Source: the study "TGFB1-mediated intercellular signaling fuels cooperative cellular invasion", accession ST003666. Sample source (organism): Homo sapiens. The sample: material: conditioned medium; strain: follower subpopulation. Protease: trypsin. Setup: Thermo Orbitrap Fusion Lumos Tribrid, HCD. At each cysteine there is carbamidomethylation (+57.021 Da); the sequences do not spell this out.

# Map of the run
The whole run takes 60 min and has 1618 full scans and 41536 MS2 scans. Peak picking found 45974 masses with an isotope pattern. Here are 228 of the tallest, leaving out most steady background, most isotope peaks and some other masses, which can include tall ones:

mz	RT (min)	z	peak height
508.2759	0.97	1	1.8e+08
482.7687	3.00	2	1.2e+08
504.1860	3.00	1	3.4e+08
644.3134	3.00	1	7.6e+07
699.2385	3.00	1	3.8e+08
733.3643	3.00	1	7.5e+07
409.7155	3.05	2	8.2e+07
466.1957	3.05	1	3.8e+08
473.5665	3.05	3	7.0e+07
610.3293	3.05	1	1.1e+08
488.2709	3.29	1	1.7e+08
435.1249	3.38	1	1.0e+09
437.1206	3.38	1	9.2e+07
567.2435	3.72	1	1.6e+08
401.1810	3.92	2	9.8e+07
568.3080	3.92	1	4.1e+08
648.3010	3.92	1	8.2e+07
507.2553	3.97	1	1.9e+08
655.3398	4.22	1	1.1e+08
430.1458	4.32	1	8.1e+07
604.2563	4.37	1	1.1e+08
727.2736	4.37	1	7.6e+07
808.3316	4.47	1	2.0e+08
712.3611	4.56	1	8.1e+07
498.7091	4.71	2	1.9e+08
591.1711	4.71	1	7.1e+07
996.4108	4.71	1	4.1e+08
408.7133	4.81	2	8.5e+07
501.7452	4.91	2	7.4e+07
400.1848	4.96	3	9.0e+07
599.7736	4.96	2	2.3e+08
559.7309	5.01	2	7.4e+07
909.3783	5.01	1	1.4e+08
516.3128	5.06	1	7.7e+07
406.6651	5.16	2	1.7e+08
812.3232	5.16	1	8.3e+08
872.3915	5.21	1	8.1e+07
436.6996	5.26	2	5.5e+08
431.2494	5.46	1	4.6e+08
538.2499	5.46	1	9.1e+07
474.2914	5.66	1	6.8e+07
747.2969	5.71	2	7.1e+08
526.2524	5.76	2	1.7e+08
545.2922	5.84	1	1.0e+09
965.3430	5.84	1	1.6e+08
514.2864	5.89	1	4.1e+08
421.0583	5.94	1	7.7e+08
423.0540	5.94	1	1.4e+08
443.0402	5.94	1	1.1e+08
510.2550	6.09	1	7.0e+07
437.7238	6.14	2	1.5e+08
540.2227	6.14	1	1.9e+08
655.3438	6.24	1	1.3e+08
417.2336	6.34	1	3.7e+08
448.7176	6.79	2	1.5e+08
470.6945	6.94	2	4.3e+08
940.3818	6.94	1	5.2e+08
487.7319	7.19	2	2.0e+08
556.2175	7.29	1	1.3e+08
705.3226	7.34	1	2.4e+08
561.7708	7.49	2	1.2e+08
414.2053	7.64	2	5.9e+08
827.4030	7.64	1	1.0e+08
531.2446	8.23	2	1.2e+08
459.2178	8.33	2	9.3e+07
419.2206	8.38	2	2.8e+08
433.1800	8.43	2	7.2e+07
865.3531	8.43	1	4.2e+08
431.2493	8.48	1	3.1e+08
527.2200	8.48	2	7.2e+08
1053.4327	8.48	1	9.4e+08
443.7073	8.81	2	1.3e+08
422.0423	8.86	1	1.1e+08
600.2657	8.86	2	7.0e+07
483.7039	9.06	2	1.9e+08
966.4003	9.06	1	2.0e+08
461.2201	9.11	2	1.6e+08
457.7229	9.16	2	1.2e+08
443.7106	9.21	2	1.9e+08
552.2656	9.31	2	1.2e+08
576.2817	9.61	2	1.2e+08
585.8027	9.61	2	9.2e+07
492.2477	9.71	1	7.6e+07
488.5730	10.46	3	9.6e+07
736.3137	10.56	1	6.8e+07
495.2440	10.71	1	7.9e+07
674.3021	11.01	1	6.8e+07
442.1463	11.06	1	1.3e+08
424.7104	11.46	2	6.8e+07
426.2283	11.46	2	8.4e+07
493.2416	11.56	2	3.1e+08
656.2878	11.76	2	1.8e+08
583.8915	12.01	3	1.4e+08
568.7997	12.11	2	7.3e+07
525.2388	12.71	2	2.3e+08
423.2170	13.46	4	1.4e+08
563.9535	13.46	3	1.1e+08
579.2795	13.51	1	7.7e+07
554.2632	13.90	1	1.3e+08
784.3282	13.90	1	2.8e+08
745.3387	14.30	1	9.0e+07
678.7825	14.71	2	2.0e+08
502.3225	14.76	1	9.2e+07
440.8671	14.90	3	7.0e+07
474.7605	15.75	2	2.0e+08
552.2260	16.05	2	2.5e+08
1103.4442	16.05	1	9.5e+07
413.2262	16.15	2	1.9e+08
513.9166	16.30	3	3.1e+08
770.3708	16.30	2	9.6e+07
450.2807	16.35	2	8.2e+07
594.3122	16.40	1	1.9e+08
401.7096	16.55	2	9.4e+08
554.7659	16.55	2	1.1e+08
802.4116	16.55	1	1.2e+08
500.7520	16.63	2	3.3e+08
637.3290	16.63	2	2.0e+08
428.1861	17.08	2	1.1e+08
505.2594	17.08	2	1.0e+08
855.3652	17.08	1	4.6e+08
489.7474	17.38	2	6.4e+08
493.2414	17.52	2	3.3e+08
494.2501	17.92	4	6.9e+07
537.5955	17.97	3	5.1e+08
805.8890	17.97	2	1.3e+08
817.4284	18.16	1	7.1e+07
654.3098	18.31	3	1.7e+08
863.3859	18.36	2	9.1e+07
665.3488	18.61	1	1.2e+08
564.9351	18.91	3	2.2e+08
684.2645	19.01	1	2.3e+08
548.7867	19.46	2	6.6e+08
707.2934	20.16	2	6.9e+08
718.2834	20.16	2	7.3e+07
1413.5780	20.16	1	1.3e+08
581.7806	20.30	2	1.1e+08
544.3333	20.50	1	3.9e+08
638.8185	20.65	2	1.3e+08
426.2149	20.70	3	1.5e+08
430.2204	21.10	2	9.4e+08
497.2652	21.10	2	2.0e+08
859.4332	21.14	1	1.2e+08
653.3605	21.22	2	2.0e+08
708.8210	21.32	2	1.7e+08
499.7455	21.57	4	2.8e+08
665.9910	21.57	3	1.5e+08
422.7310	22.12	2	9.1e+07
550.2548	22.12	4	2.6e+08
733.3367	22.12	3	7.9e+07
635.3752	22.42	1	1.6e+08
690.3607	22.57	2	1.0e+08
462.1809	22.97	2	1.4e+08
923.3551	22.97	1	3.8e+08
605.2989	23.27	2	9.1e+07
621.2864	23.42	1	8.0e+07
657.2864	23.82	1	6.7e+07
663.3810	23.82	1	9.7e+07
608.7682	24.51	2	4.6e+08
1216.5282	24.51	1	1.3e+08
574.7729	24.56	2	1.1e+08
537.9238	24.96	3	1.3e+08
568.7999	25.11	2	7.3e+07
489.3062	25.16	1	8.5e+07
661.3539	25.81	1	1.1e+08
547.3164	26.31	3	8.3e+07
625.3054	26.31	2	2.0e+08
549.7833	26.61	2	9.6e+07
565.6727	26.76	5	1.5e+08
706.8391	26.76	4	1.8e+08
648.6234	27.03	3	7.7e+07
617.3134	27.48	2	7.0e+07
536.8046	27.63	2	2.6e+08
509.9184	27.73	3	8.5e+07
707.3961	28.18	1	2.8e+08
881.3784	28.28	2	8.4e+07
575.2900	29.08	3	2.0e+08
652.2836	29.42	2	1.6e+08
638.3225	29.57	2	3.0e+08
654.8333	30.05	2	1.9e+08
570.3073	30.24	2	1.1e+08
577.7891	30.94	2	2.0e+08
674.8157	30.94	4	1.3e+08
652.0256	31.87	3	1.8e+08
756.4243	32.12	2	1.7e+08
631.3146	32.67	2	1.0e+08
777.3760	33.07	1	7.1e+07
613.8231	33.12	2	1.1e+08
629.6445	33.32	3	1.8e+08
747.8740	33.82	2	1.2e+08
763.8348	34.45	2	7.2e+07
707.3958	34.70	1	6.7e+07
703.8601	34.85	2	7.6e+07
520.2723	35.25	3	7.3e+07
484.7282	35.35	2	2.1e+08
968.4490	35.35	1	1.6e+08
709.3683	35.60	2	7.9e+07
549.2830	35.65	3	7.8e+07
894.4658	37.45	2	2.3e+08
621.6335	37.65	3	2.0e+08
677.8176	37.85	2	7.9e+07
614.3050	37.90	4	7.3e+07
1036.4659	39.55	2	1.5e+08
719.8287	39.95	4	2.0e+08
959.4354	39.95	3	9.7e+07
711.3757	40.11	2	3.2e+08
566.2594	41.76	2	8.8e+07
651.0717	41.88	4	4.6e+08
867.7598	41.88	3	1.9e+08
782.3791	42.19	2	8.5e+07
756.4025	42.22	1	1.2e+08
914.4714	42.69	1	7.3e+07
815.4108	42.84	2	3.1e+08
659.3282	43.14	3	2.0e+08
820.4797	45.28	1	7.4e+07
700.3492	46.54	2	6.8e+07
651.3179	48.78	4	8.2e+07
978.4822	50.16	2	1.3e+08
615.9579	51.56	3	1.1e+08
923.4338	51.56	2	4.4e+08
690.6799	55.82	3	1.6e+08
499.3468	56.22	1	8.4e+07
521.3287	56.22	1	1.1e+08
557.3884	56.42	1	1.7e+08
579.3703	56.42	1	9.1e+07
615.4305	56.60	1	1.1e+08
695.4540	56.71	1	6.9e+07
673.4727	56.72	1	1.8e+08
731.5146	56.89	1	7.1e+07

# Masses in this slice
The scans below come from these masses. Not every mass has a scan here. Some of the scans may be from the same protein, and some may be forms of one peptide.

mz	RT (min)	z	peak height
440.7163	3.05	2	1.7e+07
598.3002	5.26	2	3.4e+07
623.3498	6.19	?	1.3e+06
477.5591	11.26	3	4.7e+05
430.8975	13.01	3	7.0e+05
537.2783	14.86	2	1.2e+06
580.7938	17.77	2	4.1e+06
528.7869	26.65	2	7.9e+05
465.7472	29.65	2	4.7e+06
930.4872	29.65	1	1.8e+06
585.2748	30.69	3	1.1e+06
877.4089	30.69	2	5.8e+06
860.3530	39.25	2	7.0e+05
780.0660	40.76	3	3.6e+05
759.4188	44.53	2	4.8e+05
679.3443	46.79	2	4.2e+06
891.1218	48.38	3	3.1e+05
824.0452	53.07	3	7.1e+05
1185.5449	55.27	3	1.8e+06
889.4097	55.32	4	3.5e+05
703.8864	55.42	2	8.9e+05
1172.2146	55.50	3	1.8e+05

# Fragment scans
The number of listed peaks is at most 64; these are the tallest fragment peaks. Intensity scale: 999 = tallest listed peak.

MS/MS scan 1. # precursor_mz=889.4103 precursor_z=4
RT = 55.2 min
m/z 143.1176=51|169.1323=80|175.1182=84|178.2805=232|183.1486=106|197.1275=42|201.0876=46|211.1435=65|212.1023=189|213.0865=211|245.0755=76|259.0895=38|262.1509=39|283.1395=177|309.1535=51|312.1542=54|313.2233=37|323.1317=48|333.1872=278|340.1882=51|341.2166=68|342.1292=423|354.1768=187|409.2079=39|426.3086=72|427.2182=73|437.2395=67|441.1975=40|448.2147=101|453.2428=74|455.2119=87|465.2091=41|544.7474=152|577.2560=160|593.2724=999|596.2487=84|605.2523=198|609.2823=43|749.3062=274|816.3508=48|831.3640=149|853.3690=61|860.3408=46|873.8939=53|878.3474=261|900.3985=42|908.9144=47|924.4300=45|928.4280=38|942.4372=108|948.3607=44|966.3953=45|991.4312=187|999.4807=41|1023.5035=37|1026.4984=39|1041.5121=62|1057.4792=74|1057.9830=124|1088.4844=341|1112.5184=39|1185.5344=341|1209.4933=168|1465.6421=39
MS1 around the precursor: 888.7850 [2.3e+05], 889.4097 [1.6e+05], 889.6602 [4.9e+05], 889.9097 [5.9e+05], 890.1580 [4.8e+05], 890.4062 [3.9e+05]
Peak identities:
143.12 → a2
169.13 → internal-VP-28
175.12 → y1
183.15 → internal-IP-28
197.13 → internal-VP
201.09 → internal-AE
211.14 → internal-IP
212.10 → internal-PN
213.09 → internal-PD
245.08 → internal-DE
262.15 → y2
283.14 → internal-PNA
312.15 → internal-VPD
313.22 → a4
333.19 → y3
340.19 → internal-PLE
341.22 → b4
354.18 → internal-PNAA
437.24 → internal-PPLE
448.21 → y4
453.24 → internal-PNAAV
544.75 → y10^2
577.26 → y5
593.27 → y11^2
609.28 → internal-PPLEGD
749.31 → y7
831.36 → y15^2
860.34 → y8-18
878.35 → y8
924.43 → b9-18
942.44 → b9
991.43 → y9
1023.50 → b10-18
1041.51 → b10
1057.48 → y20^2
1057.98 → y20^2+i
1088.48 → y10
1185.53 → y11
Top candidate: LGLGIDEDEVAAEEPNAAVPDEIPPLEGDEDASR with a sodium ion in place of a proton (+21.982 Da) (unlocalised)
Confidence: 0.40

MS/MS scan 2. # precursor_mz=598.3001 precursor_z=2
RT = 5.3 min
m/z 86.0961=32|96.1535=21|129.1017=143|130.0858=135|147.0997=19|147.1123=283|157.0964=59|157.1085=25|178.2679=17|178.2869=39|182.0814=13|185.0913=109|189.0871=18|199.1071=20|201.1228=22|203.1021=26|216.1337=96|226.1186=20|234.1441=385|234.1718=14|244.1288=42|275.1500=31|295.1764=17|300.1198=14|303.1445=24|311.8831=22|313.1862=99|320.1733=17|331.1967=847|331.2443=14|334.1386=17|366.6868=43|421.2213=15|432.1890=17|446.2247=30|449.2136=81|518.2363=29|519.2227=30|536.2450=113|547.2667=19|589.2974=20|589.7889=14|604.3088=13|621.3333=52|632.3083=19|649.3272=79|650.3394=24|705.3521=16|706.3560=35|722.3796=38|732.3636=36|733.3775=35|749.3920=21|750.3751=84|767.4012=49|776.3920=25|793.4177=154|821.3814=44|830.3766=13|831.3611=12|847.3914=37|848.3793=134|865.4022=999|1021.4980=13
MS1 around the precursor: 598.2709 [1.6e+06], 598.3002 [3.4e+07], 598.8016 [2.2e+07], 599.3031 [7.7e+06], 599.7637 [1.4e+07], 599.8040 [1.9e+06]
Peak identities:
86.10 → imm(L/I)
129.10 → y1-18
130.09 → y1-17
147.11 → y1
157.10 → internal-PS-28
185.09 → internal-PS
201.12 → internal-SL
216.13 → y2-18
234.14 → y2
300.12 → internal-DPS
303.14 → b2-17
313.19 → y3-18
320.17 → b2
331.20 → y3
366.69 → b6-18^2
421.22 → a3
432.19 → b3-17
446.22 → y4
449.21 → b3
518.24 → b4-18
519.22 → b4-17
536.25 → b4
547.27 → y5
589.30 → precursor-18^2
589.79 → precursor-17^2
621.33 → a5
632.31 → b5-17
649.33 → b5
722.38 → a6
732.36 → b6-18
750.38 → b6
847.39 → b7-18
848.38 → b7-17
865.40 → b7
Top candidate: RYESLTDPSK
Confidence: 0.99

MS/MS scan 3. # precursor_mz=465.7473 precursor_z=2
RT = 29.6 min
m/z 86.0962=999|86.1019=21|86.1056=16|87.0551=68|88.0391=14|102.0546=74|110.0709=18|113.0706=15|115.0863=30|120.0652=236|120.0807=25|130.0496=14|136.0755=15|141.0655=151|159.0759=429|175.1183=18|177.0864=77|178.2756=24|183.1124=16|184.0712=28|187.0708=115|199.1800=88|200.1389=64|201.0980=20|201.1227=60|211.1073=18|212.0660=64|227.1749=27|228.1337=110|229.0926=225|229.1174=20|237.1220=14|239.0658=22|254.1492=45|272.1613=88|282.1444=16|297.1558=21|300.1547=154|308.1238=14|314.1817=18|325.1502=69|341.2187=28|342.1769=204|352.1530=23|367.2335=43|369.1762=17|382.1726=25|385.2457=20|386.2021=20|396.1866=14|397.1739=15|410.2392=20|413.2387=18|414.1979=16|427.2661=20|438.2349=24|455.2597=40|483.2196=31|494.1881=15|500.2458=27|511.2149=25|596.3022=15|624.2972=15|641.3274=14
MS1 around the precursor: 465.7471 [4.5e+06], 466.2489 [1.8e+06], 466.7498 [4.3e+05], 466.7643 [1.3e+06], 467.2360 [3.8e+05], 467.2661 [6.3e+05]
Peak identities:
86.10 → imm(L/I)
87.06 → imm(N)
88.04 → imm(D)
102.05 → y1-18
120.07 → y1
159.08 → a2
177.09 → y2
187.07 → b2
199.18 → internal-LI-28
200.14 → internal-IN-28
201.10 → internal-NN-28
201.12 → internal-DL-28
227.17 → internal-LI
228.13 → internal-IN
229.09 → internal-NN
229.12 → internal-DL
272.16 → a3
282.14 → b3-18
300.15 → b3
341.22 → internal-LIN
342.18 → internal-INN
385.25 → a4
386.20 → y4-18
413.24 → b4
455.26 → internal-LINN
500.25 → y5-18
624.30 → b6-17
641.33 → b6
Top candidate: ADLINNLGT
Confidence: 0.99

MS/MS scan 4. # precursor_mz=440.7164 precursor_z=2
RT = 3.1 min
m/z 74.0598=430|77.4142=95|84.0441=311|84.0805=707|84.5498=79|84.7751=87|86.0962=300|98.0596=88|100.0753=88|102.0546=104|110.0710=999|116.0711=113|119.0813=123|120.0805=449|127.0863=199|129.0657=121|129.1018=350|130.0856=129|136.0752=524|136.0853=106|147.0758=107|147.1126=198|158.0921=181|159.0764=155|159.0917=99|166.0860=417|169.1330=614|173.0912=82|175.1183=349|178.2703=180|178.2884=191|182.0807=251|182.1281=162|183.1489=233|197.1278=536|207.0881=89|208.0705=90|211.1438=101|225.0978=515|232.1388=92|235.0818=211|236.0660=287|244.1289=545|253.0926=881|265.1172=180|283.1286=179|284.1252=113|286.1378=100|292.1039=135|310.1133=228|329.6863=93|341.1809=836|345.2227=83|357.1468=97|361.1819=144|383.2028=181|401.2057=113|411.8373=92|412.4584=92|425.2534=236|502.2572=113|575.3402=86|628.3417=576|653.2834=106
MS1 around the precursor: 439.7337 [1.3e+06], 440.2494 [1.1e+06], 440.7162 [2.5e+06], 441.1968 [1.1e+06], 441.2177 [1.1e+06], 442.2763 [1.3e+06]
Peak identities:
84.04 → imm(E-18)
86.10 → imm(L/I)
102.05 → imm(E)
110.07 → imm(H)
158.09 → y1-17
175.12 → y1
225.10 → a2
232.14 → y2
235.08 → b2-18
253.09 → b2
284.13 → internal-GEP
292.10 → b3-18
310.11 → b3
345.22 → y3
383.20 → y7^2
425.25 → y4-17
628.34 → y6
Top candidate: DHGEPIGR
Confidence: 0.99

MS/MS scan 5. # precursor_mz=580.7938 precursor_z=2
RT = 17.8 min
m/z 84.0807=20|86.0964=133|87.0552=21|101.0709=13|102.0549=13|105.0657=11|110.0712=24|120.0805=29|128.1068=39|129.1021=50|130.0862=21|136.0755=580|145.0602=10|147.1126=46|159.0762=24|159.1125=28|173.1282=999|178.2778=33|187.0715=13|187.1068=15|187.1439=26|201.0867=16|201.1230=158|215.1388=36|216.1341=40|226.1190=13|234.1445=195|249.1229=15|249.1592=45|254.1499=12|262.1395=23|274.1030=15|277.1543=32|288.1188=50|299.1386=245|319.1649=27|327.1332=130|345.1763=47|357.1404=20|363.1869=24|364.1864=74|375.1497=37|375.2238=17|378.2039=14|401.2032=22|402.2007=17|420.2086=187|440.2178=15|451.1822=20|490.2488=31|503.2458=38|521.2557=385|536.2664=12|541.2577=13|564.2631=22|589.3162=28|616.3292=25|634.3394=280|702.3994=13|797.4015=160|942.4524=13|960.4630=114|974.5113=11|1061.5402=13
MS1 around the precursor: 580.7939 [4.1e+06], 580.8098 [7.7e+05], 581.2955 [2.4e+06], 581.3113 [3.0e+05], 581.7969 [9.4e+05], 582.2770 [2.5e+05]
Peak identities:
84.08 → imm(K-17)
86.10 → imm(L/I)
102.05 → imm(E)
129.10 → y1-18
130.09 → y1-17
136.08 → imm(Y)
147.11 → y1
159.08 → internal-TG
173.13 → a2
187.07 → internal-GE
187.14 → internal-IT-28
201.12 → b2
215.14 → internal-IT
216.13 → y2-18
234.14 → y2
249.16 → internal-IY-28
274.10 → internal-GES
277.15 → internal-IY
288.12 → internal-TGE
299.14 → internal-YY-28
327.13 → internal-YY
345.18 → y3-18
363.19 → y3
364.19 → b3
375.15 → internal-TGES
378.20 → internal-YIT
401.20 → internal-ITGE
402.20 → y4-18
420.21 → y4
440.22 → internal-IYY
503.25 → y5-18
521.26 → y5
616.33 → y6-18
634.34 → y6
797.40 → y7
942.45 → y8-18
960.46 → y8
Top candidate: SIYYITGESK
Confidence: 0.99

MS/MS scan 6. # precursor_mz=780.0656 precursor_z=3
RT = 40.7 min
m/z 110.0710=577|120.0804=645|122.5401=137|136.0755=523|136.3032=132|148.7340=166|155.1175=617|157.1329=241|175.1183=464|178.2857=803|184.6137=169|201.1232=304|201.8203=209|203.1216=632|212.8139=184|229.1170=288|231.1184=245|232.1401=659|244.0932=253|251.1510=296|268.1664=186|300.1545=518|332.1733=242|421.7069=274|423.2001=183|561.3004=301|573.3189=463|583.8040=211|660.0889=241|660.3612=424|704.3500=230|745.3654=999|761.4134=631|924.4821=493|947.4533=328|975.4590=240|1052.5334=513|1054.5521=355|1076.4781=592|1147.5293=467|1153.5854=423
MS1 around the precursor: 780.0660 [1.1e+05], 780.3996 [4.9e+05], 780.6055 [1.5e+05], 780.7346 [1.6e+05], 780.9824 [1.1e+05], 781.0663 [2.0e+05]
Peak identities:
110.07 → imm(H)
136.08 → imm(Y)
175.12 → y1
201.12 → internal-TV
203.12 → a2
229.12 → internal-LD
231.12 → b2
232.14 → y2
244.09 → internal-DQ
251.15 → internal-HI
332.17 → internal-PPH
423.20 → internal-HIGD
561.30 → y5
660.36 → y6
761.41 → y7
924.48 → y8
975.46 → b9
1052.53 → y10
1054.55 → y20^2
1153.59 → y11
Top candidate: VMPPHIGDQPLTGAYTVTLDGR
Confidence: 0.90

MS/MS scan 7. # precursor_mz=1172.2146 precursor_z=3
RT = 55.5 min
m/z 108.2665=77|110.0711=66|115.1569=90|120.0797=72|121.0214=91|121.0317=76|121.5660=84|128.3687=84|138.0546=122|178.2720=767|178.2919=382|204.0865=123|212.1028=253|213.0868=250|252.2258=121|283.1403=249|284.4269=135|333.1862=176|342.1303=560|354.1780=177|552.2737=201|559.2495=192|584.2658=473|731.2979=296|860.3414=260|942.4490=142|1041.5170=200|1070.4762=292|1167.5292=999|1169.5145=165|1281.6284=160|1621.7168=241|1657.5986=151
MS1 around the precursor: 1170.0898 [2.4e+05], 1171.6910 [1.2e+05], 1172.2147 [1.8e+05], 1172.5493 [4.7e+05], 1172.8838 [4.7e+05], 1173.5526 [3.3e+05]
Peak identities:
212.10 → internal-PN
213.09 → internal-PD
283.14 → internal-PNA
333.19 → y3
342.13 → internal-PDE
354.18 → internal-PNAA
559.25 → y5
584.27 → y11^2
731.30 → y7
860.34 → y8
942.45 → b9
1041.52 → b10
1070.48 → y10
1167.53 → y11
1621.72 → y15
Top candidate: LGLGIDEDEVAAEEPNAAVPDEIPPLEGDED(-h2o)ASR
Confidence: 0.30
Lower-ranked matches: LGLGIDEDEVAAEEPNAAVPDEIPPLEGDE(-h2o)DASR [0.05]

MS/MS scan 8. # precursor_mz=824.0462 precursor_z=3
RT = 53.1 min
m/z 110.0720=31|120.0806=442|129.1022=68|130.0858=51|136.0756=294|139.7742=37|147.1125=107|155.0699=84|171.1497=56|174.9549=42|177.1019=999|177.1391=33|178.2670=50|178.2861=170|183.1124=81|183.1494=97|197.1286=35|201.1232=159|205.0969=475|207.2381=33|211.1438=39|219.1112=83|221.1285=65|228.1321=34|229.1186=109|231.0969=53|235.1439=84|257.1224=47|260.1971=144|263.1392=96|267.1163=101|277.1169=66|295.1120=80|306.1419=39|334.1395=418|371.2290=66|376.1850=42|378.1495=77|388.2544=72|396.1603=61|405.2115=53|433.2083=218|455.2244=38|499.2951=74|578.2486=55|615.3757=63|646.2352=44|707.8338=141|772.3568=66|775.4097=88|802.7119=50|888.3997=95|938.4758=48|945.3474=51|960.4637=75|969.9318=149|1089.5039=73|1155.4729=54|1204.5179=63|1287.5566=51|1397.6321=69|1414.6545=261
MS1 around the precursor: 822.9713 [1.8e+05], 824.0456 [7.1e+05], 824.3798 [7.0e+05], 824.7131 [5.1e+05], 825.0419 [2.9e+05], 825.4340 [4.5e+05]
Peak identities:
120.08 → imm(F)
129.10 → y1-18
130.09 → y1-17
136.08 → imm(Y)
147.11 → y1
177.10 → a2
183.15 → internal-PI-28
201.12 → internal-EV-28
205.10 → b2
211.14 → internal-PI
228.13 → internal-VQ
229.12 → internal-EV
231.10 → internal-TE
235.14 → internal-VY-28
257.12 → internal-QQ
260.20 → y2
263.14 → internal-VY
267.12 → internal-YM-28
277.12 → internal-FE
295.11 → internal-YM
306.14 → a3
334.14 → b3
371.23 → y3-17
376.19 → internal-FEV
378.15 → internal-YMT-18
388.25 → y3
396.16 → internal-YMT
405.21 → a4
433.21 → b4
615.38 → y5
707.83 → y11^2
772.36 → y12^2
775.41 → y6
888.40 → y14^2
938.48 → y7
969.93 → y15^2
1089.50 → y8
1204.52 → y9
1397.63 → y11-17
1414.65 → y11
Top candidate: GFEVVYMTEPIDEYCVQQLK plus a sodium ion in place of a proton (+21.982 Da), site not determined
Confidence: 0.90

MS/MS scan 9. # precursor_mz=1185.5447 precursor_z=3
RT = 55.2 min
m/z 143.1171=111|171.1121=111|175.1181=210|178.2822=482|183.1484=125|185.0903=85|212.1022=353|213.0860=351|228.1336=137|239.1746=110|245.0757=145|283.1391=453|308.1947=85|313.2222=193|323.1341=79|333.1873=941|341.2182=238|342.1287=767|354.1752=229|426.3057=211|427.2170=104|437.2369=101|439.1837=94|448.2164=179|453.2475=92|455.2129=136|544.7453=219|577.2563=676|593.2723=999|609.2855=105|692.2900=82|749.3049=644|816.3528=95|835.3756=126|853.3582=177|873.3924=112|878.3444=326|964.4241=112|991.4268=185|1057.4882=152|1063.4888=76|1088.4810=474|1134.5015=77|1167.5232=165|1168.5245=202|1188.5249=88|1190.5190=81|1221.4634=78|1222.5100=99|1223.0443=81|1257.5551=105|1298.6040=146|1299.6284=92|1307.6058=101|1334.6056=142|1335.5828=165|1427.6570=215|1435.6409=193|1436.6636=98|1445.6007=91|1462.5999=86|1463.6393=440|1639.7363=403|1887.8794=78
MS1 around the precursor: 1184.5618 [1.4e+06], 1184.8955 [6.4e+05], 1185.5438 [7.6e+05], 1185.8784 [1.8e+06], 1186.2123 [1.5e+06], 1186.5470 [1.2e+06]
Peak identities:
143.12 → a2
171.11 → b2
175.12 → y1
185.09 → internal-PD-28
212.10 → internal-PN
213.09 → internal-PD
228.13 → internal-GLG
245.08 → internal-ED
283.14 → internal-PNA
308.19 → internal-IPP
313.22 → a4
333.19 → y3
341.22 → b4
342.13 → internal-PDE
354.18 → internal-PNAA
437.24 → internal-EIPP
448.22 → y4
453.25 → internal-PNAAV
455.21 → internal-PDEI
544.75 → y10^2
577.26 → y5
593.27 → y11^2
609.29 → internal-PPLEGD
692.29 → y6
749.30 → y7
835.38 → b8
878.34 → y8
964.42 → b9
991.43 → y9
1063.49 → b10
1088.48 → y10
1167.52 → y11-18
1168.52 → y11-18+i
1298.60 → y12
1334.61 → b13
1427.66 → y13
1463.64 → b14
1639.74 → y15
Top candidate: LGLGIDEDEVAAEEPNAAVPDEIPPLEGDEDASR with a sodium ion in place of a proton (+21.982 Da) (unlocalised)
Confidence: 0.90

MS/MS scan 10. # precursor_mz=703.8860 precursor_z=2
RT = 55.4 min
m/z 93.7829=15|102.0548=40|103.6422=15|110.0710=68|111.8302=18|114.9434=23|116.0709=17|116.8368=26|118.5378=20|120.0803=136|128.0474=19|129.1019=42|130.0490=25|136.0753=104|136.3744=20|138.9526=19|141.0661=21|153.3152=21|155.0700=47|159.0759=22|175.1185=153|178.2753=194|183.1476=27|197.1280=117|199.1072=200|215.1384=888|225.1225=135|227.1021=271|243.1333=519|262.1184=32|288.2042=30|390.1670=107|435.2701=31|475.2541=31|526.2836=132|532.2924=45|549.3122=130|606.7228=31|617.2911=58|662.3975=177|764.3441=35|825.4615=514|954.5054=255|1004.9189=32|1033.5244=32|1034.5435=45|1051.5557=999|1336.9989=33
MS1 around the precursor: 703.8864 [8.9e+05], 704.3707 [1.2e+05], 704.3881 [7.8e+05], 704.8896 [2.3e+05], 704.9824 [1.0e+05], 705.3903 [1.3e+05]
Peak identities:
102.05 → a1
120.08 → imm(F)
136.08 → imm(Y)
175.12 → y1
199.11 → internal-PE-28
215.14 → a2
225.12 → b2-18
227.10 → internal-PE
243.13 → b2
262.12 → internal-NF
288.20 → y2
390.17 → internal-PEY
435.27 → y3
526.28 → y8^2
532.29 → y4-17
549.31 → y4
617.29 → internal-PEYLN
662.40 → y5
825.46 → y6
954.51 → y7
1051.56 → y8
Top candidate: ELIPEYLNFIR
Confidence: 0.99

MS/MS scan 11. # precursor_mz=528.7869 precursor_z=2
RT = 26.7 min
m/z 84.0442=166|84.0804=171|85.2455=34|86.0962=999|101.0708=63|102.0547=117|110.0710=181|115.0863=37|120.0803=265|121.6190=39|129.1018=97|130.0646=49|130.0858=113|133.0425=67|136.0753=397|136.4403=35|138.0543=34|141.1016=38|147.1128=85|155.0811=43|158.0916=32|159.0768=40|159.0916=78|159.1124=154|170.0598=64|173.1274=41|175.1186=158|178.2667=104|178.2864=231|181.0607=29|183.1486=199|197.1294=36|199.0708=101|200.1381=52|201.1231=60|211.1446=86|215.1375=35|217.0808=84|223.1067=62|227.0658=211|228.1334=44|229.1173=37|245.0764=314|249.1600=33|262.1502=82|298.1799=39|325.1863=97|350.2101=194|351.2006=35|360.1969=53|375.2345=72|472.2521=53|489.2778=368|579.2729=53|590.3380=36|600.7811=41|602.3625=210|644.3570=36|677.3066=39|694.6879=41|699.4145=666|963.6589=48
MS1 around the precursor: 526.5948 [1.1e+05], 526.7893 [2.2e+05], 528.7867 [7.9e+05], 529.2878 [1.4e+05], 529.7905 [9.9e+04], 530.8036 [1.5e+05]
Peak identities:
84.04 → imm(E-18)
86.10 → imm(L/I)
102.05 → a1
158.09 → y1-17
173.13 → internal-IS-28
175.12 → y1
183.15 → internal-LP-28
200.14 → internal-LN-28
201.12 → internal-IS
211.14 → internal-LP
217.08 → a2
227.07 → b2-18
228.13 → internal-LN
229.12 → internal-DL
245.08 → b2
262.15 → y2
325.19 → internal-PLN
350.21 → y6^2
375.23 → y3
472.25 → y4-17
489.28 → y4
602.36 → y5
699.41 → y6
Top candidate: EDLPLNISR
Confidence: 0.80
Lower-ranked matches: EDIPLNLSR [0.20]

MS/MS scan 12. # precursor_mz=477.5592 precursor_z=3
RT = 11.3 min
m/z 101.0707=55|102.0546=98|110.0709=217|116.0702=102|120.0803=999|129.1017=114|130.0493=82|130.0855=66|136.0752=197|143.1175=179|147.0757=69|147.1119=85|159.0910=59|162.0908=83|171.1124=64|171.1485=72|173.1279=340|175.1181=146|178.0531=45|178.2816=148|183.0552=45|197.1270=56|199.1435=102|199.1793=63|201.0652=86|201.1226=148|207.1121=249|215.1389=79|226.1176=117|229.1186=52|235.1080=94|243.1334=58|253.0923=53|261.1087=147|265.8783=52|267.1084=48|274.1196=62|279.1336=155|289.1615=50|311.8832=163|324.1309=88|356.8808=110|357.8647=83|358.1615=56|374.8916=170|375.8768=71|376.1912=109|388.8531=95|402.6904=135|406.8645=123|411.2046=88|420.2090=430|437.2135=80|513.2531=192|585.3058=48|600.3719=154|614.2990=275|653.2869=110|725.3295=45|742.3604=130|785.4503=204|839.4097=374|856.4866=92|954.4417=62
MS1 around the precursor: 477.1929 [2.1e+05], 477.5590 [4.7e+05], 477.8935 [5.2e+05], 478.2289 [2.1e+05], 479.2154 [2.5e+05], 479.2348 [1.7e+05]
Peak identities:
101.07 → imm(Q)
102.05 → imm(E)
110.07 → imm(H)
120.08 → imm(F)
173.13 → internal-SL-28
175.12 → y1
201.12 → internal-SL
207.11 → a2
215.14 → internal-LE-28
226.12 → internal-PQ
235.11 → b2
243.13 → internal-LE
289.16 → y2
358.16 → internal-LED
376.19 → y3
411.20 → y7-18^2
420.21 → y7^2
513.25 → y4
614.30 → y5
725.33 → y6-17
742.36 → y6
839.41 → y7
954.44 → y8
Top candidate: FSLEDPQTHSNR
Confidence: 0.99

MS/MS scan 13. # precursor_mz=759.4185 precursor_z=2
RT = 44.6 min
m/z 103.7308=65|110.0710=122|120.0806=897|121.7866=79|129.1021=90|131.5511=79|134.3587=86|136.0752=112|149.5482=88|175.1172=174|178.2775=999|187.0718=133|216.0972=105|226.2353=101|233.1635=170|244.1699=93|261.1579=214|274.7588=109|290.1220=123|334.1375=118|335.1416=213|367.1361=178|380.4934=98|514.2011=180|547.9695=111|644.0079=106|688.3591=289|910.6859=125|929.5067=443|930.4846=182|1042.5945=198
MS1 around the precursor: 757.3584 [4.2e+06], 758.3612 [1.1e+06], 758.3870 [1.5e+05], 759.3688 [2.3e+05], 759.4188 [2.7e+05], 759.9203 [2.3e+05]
Peak identities:
120.08 → imm(F)
175.12 → y1
233.16 → a2
261.16 → b2
688.36 → y6
929.51 → y8
1042.59 → y9
Top candidate: LFSQILQGEDIVR
Confidence: 0.90

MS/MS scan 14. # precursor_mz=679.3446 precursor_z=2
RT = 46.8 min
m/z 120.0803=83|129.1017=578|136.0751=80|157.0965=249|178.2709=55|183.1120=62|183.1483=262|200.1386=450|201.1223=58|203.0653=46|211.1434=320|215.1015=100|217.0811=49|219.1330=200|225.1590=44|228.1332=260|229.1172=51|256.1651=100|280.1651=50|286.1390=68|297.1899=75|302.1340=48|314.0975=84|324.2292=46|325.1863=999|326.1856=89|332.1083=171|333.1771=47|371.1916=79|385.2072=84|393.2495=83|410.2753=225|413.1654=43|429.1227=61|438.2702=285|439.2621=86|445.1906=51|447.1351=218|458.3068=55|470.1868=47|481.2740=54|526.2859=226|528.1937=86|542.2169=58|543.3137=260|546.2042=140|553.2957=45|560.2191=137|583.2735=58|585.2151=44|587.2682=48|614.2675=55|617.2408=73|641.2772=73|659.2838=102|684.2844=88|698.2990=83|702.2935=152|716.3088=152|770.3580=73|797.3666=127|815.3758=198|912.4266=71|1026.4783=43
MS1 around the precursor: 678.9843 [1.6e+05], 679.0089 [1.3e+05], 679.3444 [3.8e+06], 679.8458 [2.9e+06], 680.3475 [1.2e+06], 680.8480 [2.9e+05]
Peak identities:
129.10 → a2
157.10 → b2
201.12 → y2-18
219.13 → y2
256.17 → b3
302.13 → internal-VDS
314.10 → internal-DSE-18
324.23 → internal-LPL
325.19 → internal-PLN
332.11 → internal-DSE
333.18 → y3
371.19 → b4
438.27 → internal-LPLN
445.19 → internal-SEDL
447.14 → internal-DSED
526.29 → y5-17
543.31 → y5
587.27 → b6
684.28 → b7-18
702.29 → b7
797.37 → b8-18
815.38 → b8
912.43 → b9
Top candidate: GVVDSEDLPLNIS
Confidence: 0.80
Lower-ranked matches: GVVDSEDIPLNLS [0.20]

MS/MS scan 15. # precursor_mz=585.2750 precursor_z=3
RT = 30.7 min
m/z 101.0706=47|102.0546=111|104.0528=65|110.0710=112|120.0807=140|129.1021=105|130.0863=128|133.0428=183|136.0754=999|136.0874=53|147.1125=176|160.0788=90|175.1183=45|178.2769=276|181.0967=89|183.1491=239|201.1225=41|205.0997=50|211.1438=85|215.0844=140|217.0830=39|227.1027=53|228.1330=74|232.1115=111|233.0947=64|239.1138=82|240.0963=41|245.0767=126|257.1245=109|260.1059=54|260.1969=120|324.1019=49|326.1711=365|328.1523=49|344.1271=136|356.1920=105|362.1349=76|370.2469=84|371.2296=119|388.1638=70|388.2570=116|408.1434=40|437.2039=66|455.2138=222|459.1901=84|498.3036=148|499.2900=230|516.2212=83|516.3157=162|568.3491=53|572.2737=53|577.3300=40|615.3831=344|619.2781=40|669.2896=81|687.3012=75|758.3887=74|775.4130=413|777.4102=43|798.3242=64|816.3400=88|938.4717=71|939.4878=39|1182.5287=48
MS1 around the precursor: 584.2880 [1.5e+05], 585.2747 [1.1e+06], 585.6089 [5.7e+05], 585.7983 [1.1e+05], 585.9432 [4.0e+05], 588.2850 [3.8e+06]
Compared with scan 8, this peptide measures about 716.31 Da lighter. Shared peaks include that scan's y1, y2, y3, y5, y6 and y7.
Peak identities:
101.07 → imm(Q)
102.05 → imm(E)
104.05 → imm(M)
129.10 → y1-18
130.09 → y1-17
133.04 → imm(C(cam))
136.08 → imm(Y)
147.11 → y1
183.15 → internal-PI-28
205.10 → a2
211.14 → internal-PI
215.08 → b2-18
217.08 → internal-DE-28
227.10 → internal-EP
228.13 → internal-VQ
232.11 → internal-CV-28
233.09 → b2
245.08 → internal-DE
257.12 → internal-QQ
260.11 → internal-CV
260.20 → y2
324.10 → internal-YC
326.17 → internal-PID
328.15 → internal-TEP
344.13 → b3-18
356.19 → internal-VQQ
362.13 → b3
370.25 → y3-18
371.23 → y3-17
388.16 → internal-CVQ
388.26 → y3
455.21 → internal-EPID
459.19 → b4
498.30 → y4-18
499.29 → y4-17
516.22 → internal-CVQQ
516.32 → y4
572.27 → b5
615.38 → y5
669.29 → b6-18
687.30 → b6
758.39 → y6-17
775.41 → y6
798.32 → b7-18
816.34 → b7
938.47 → y7
1182.53 → y9
Top candidate: MTEPIDEYCVQQLK
Confidence: 0.99

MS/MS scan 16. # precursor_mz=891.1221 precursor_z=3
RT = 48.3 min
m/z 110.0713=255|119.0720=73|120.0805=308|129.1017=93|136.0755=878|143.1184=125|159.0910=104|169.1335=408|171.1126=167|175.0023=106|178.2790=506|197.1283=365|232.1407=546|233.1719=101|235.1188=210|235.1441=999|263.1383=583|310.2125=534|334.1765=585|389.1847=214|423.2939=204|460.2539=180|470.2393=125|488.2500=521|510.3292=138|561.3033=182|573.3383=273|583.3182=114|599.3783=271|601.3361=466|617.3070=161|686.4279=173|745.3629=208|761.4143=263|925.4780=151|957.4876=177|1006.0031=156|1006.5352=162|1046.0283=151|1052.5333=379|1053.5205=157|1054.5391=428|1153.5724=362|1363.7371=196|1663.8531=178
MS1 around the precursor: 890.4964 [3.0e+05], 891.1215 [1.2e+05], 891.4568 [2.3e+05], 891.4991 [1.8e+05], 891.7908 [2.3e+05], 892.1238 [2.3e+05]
Compared with scan 6, the neutral mass is about 333.17 Da heavier. Shared peaks include that scan's y2, y5, y7, y10, y11 and y20^2.
Peak identities:
110.07 → imm(H)
136.08 → imm(Y)
143.12 → internal-VA-28
171.11 → internal-VA
232.14 → y2
235.12 → internal-PH
235.14 → a2
263.14 → b2
334.18 → b3
460.25 → y4
561.30 → y5
617.31 → internal-PPHIGD
761.41 → y7
957.49 → y18^2
1006.00 → y19^2
1046.03 → y20-17^2
1052.53 → y10
1054.54 → y20^2
1153.57 → y11
1363.74 → y13
Top candidate: YVAVMPPHIGDQPLTGAYTVTLDGR
Confidence: 0.99

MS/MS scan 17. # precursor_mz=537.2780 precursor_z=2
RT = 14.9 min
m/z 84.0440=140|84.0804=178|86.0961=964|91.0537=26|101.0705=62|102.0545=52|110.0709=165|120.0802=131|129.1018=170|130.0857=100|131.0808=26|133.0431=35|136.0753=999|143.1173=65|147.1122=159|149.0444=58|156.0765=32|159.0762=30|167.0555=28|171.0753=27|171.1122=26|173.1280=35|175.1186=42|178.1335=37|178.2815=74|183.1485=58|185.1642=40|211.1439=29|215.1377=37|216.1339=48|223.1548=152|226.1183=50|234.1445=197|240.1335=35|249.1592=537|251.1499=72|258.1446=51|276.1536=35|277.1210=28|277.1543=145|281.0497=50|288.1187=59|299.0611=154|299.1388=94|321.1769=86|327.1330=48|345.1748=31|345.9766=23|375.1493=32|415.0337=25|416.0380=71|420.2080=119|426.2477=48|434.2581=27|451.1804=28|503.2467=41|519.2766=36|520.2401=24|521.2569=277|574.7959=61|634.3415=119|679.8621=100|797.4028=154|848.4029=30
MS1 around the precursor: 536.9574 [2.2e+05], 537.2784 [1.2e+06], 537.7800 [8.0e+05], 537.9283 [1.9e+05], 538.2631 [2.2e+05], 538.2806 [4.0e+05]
Against scan 5, the neutral mass is about 87.03 Da lighter. Recurring here: that scan's y1, y2, y4, y5, y6 and y7. Shifted by that mass: scan 5's b3 to 277.15 (b2 here).
Peak identities:
84.04 → imm(E-18)
84.08 → imm(K-17)
86.10 → imm(L/I)
102.05 → imm(E)
129.10 → y1-18
130.09 → y1-17
131.08 → internal-TG-28
136.08 → imm(Y)
147.11 → y1
159.08 → internal-TG
215.14 → internal-IT
216.13 → y2-18
234.14 → y2
249.16 → a2
277.15 → b2
288.12 → internal-TGE
299.14 → internal-YY-28
327.13 → internal-YY
345.17 → y3-18
375.15 → internal-TGES
420.21 → y4
503.25 → y5-18
521.26 → y5
634.34 → y6
797.40 → y7
Top candidate: IYYITGESK
Confidence: 0.99

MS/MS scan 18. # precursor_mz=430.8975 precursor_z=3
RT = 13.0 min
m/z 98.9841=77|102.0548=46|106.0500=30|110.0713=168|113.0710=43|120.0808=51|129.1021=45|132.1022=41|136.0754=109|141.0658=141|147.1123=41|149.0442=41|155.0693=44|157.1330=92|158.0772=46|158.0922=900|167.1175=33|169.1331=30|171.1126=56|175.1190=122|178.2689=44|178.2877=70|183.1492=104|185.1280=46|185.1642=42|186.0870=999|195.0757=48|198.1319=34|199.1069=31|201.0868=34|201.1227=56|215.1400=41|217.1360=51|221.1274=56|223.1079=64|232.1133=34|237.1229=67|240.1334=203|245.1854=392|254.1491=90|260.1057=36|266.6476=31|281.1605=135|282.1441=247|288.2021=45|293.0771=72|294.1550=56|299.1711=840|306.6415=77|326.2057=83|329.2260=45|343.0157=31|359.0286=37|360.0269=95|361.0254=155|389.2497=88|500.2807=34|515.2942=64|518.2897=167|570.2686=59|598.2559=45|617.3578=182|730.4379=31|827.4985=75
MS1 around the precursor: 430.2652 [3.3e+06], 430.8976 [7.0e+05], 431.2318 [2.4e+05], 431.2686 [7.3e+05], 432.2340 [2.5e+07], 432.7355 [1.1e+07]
Peak identities:
102.05 → imm(E)
110.07 → imm(H)
158.09 → y1-17
175.12 → y1
195.08 → b2-17
288.20 → y2
389.25 → y3
500.28 → y4-18
518.29 → y4
617.36 → y5
730.44 → y6
827.50 → y7
Top candidate: NPDHPIVETLR
Confidence: 0.99

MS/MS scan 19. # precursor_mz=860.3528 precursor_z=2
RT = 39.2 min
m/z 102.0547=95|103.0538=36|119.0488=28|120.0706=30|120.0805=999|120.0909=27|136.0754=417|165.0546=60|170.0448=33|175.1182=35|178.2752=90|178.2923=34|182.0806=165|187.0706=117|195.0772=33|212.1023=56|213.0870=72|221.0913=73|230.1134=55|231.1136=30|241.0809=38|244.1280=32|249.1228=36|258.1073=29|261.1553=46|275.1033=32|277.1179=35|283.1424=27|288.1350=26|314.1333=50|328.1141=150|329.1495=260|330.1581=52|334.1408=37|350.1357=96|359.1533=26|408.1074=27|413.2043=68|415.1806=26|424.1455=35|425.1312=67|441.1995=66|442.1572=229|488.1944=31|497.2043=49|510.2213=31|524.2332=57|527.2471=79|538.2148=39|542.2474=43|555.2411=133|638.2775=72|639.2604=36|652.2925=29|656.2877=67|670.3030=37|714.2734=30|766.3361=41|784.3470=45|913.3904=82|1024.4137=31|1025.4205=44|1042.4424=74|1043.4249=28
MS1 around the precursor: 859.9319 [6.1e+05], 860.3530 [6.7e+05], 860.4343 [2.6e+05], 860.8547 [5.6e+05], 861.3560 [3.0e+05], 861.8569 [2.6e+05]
Peak identities:
102.05 → imm(E)
120.08 → imm(F)
136.08 → imm(Y)
182.08 → y1
187.07 → internal-GE
195.08 → b2-17
212.10 → b2
213.09 → internal-PD
221.09 → internal-YG
230.11 → internal-TQ
249.12 → internal-EF-28
258.11 → internal-QE
277.12 → internal-EF
328.11 → internal-PDD
329.15 → y2
334.14 → internal-GEF
350.14 → internal-EYG
359.15 → internal-TQE
424.15 → b4-18
425.13 → b4-17
441.20 → internal-PDDI
442.16 → b4
497.20 → y4-18
527.25 → a5
538.21 → b5-17
542.25 → internal-PDDIT
555.24 → b5
638.28 → b6-18
639.26 → b6-17
656.29 → b6
670.30 → internal-PDDITQ
766.34 → b7-18
784.35 → b7
913.39 → b8
1024.41 → b9-18
Top candidate: NPDDITQEEYGEFY
Confidence: 0.99

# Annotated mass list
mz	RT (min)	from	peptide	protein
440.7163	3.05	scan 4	DHGEPIGR	HSP90AB1 (or a close relative)
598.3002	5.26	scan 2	RYESLTDPSK	HSP90AB1 (or a close relative)
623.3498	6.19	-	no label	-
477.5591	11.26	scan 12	FSLEDPQTHSNR	HSP90AB1
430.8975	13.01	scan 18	NPDHPIVETLR	HSP90AB1
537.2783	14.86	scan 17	IYYITGESK	HSP90AB1 (or a close relative)
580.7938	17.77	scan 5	SIYYITGESK	HSP90AB1 (or a close relative)
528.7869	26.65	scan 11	EDLPLNISR (I or L uncertain)	HSP90AB1 (or a close relative)
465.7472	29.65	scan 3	ADLINNLGT	HSP90AB1 (or a close relative)
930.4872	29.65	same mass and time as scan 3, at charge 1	ADLINNLGT	HSP90AB1 (or a close relative)
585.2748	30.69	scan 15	MTEPIDEYCVQQLK	HSP90AB1 (or a close relative)
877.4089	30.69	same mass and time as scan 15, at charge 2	MTEPIDEYCVQQLK	HSP90AB1 (or a close relative)
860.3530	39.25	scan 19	NPDDITQEEYGEFY	HSP90AB1
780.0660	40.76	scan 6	VMPPHIGDQPLTGAYTVTLDGR	BLVRB
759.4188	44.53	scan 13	LFSQILQGEDIVR	API5
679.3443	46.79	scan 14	GVVDSEDLPLNIS (I or L uncertain)	HSP90AB1 (or a close relative)
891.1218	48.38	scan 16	YVAVMPPHIGDQPLTGAYTVTLDGR	BLVRB
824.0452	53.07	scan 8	GFEVVYMTEPIDEYCVQQLK plus a sodium ion in place of a proton (+21.982 Da), site not determined	HSP90AB1 (or a close relative)
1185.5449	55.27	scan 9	LGLGIDEDEVAAEEPNAAVPDEIPPLEGDEDASR, carrying a sodium ion in place of a proton (+21.982 Da) at an undetermined site	HSP90AB1
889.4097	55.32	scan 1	LGLGIDEDEVAAEEPNAAVPDEIPPLEGDEDASR + a sodium ion in place of a proton (+21.982 Da) (site open) (only a guess)	HSP90AB1, if the peptide is right
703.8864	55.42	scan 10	ELIPEYLNFIR	HSP90AB1 (or a close relative)
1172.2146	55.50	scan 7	LGLGIDEDEVAAEEPNAAVPDEIPPLEGDED(-h2o)ASR (only a guess)	HSP90AB1, if the peptide is right

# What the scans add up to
- Scans 2, 3, 4, 5, 8, 9, 10, 11, 12, 14, 15, 17, 18 and 19: 14 peptides of Heat shock protein HSP 90-beta (HSP90AB1, P08238). These scans cover residues 55-64, 96-104, 170-177, 292-305, 368-392, 482-491, 507-526, 629-639, 668-679 and 686-719 of its 724 residues. 10 of the peptides could also come from a close relative. Scans 1 and 7 may belong here too.
- Scans 6 and 16: 2 peptides of Flavin reductase (NADPH) (BLVRB, P30043). These scans cover residues 146-170 of its 206 residues.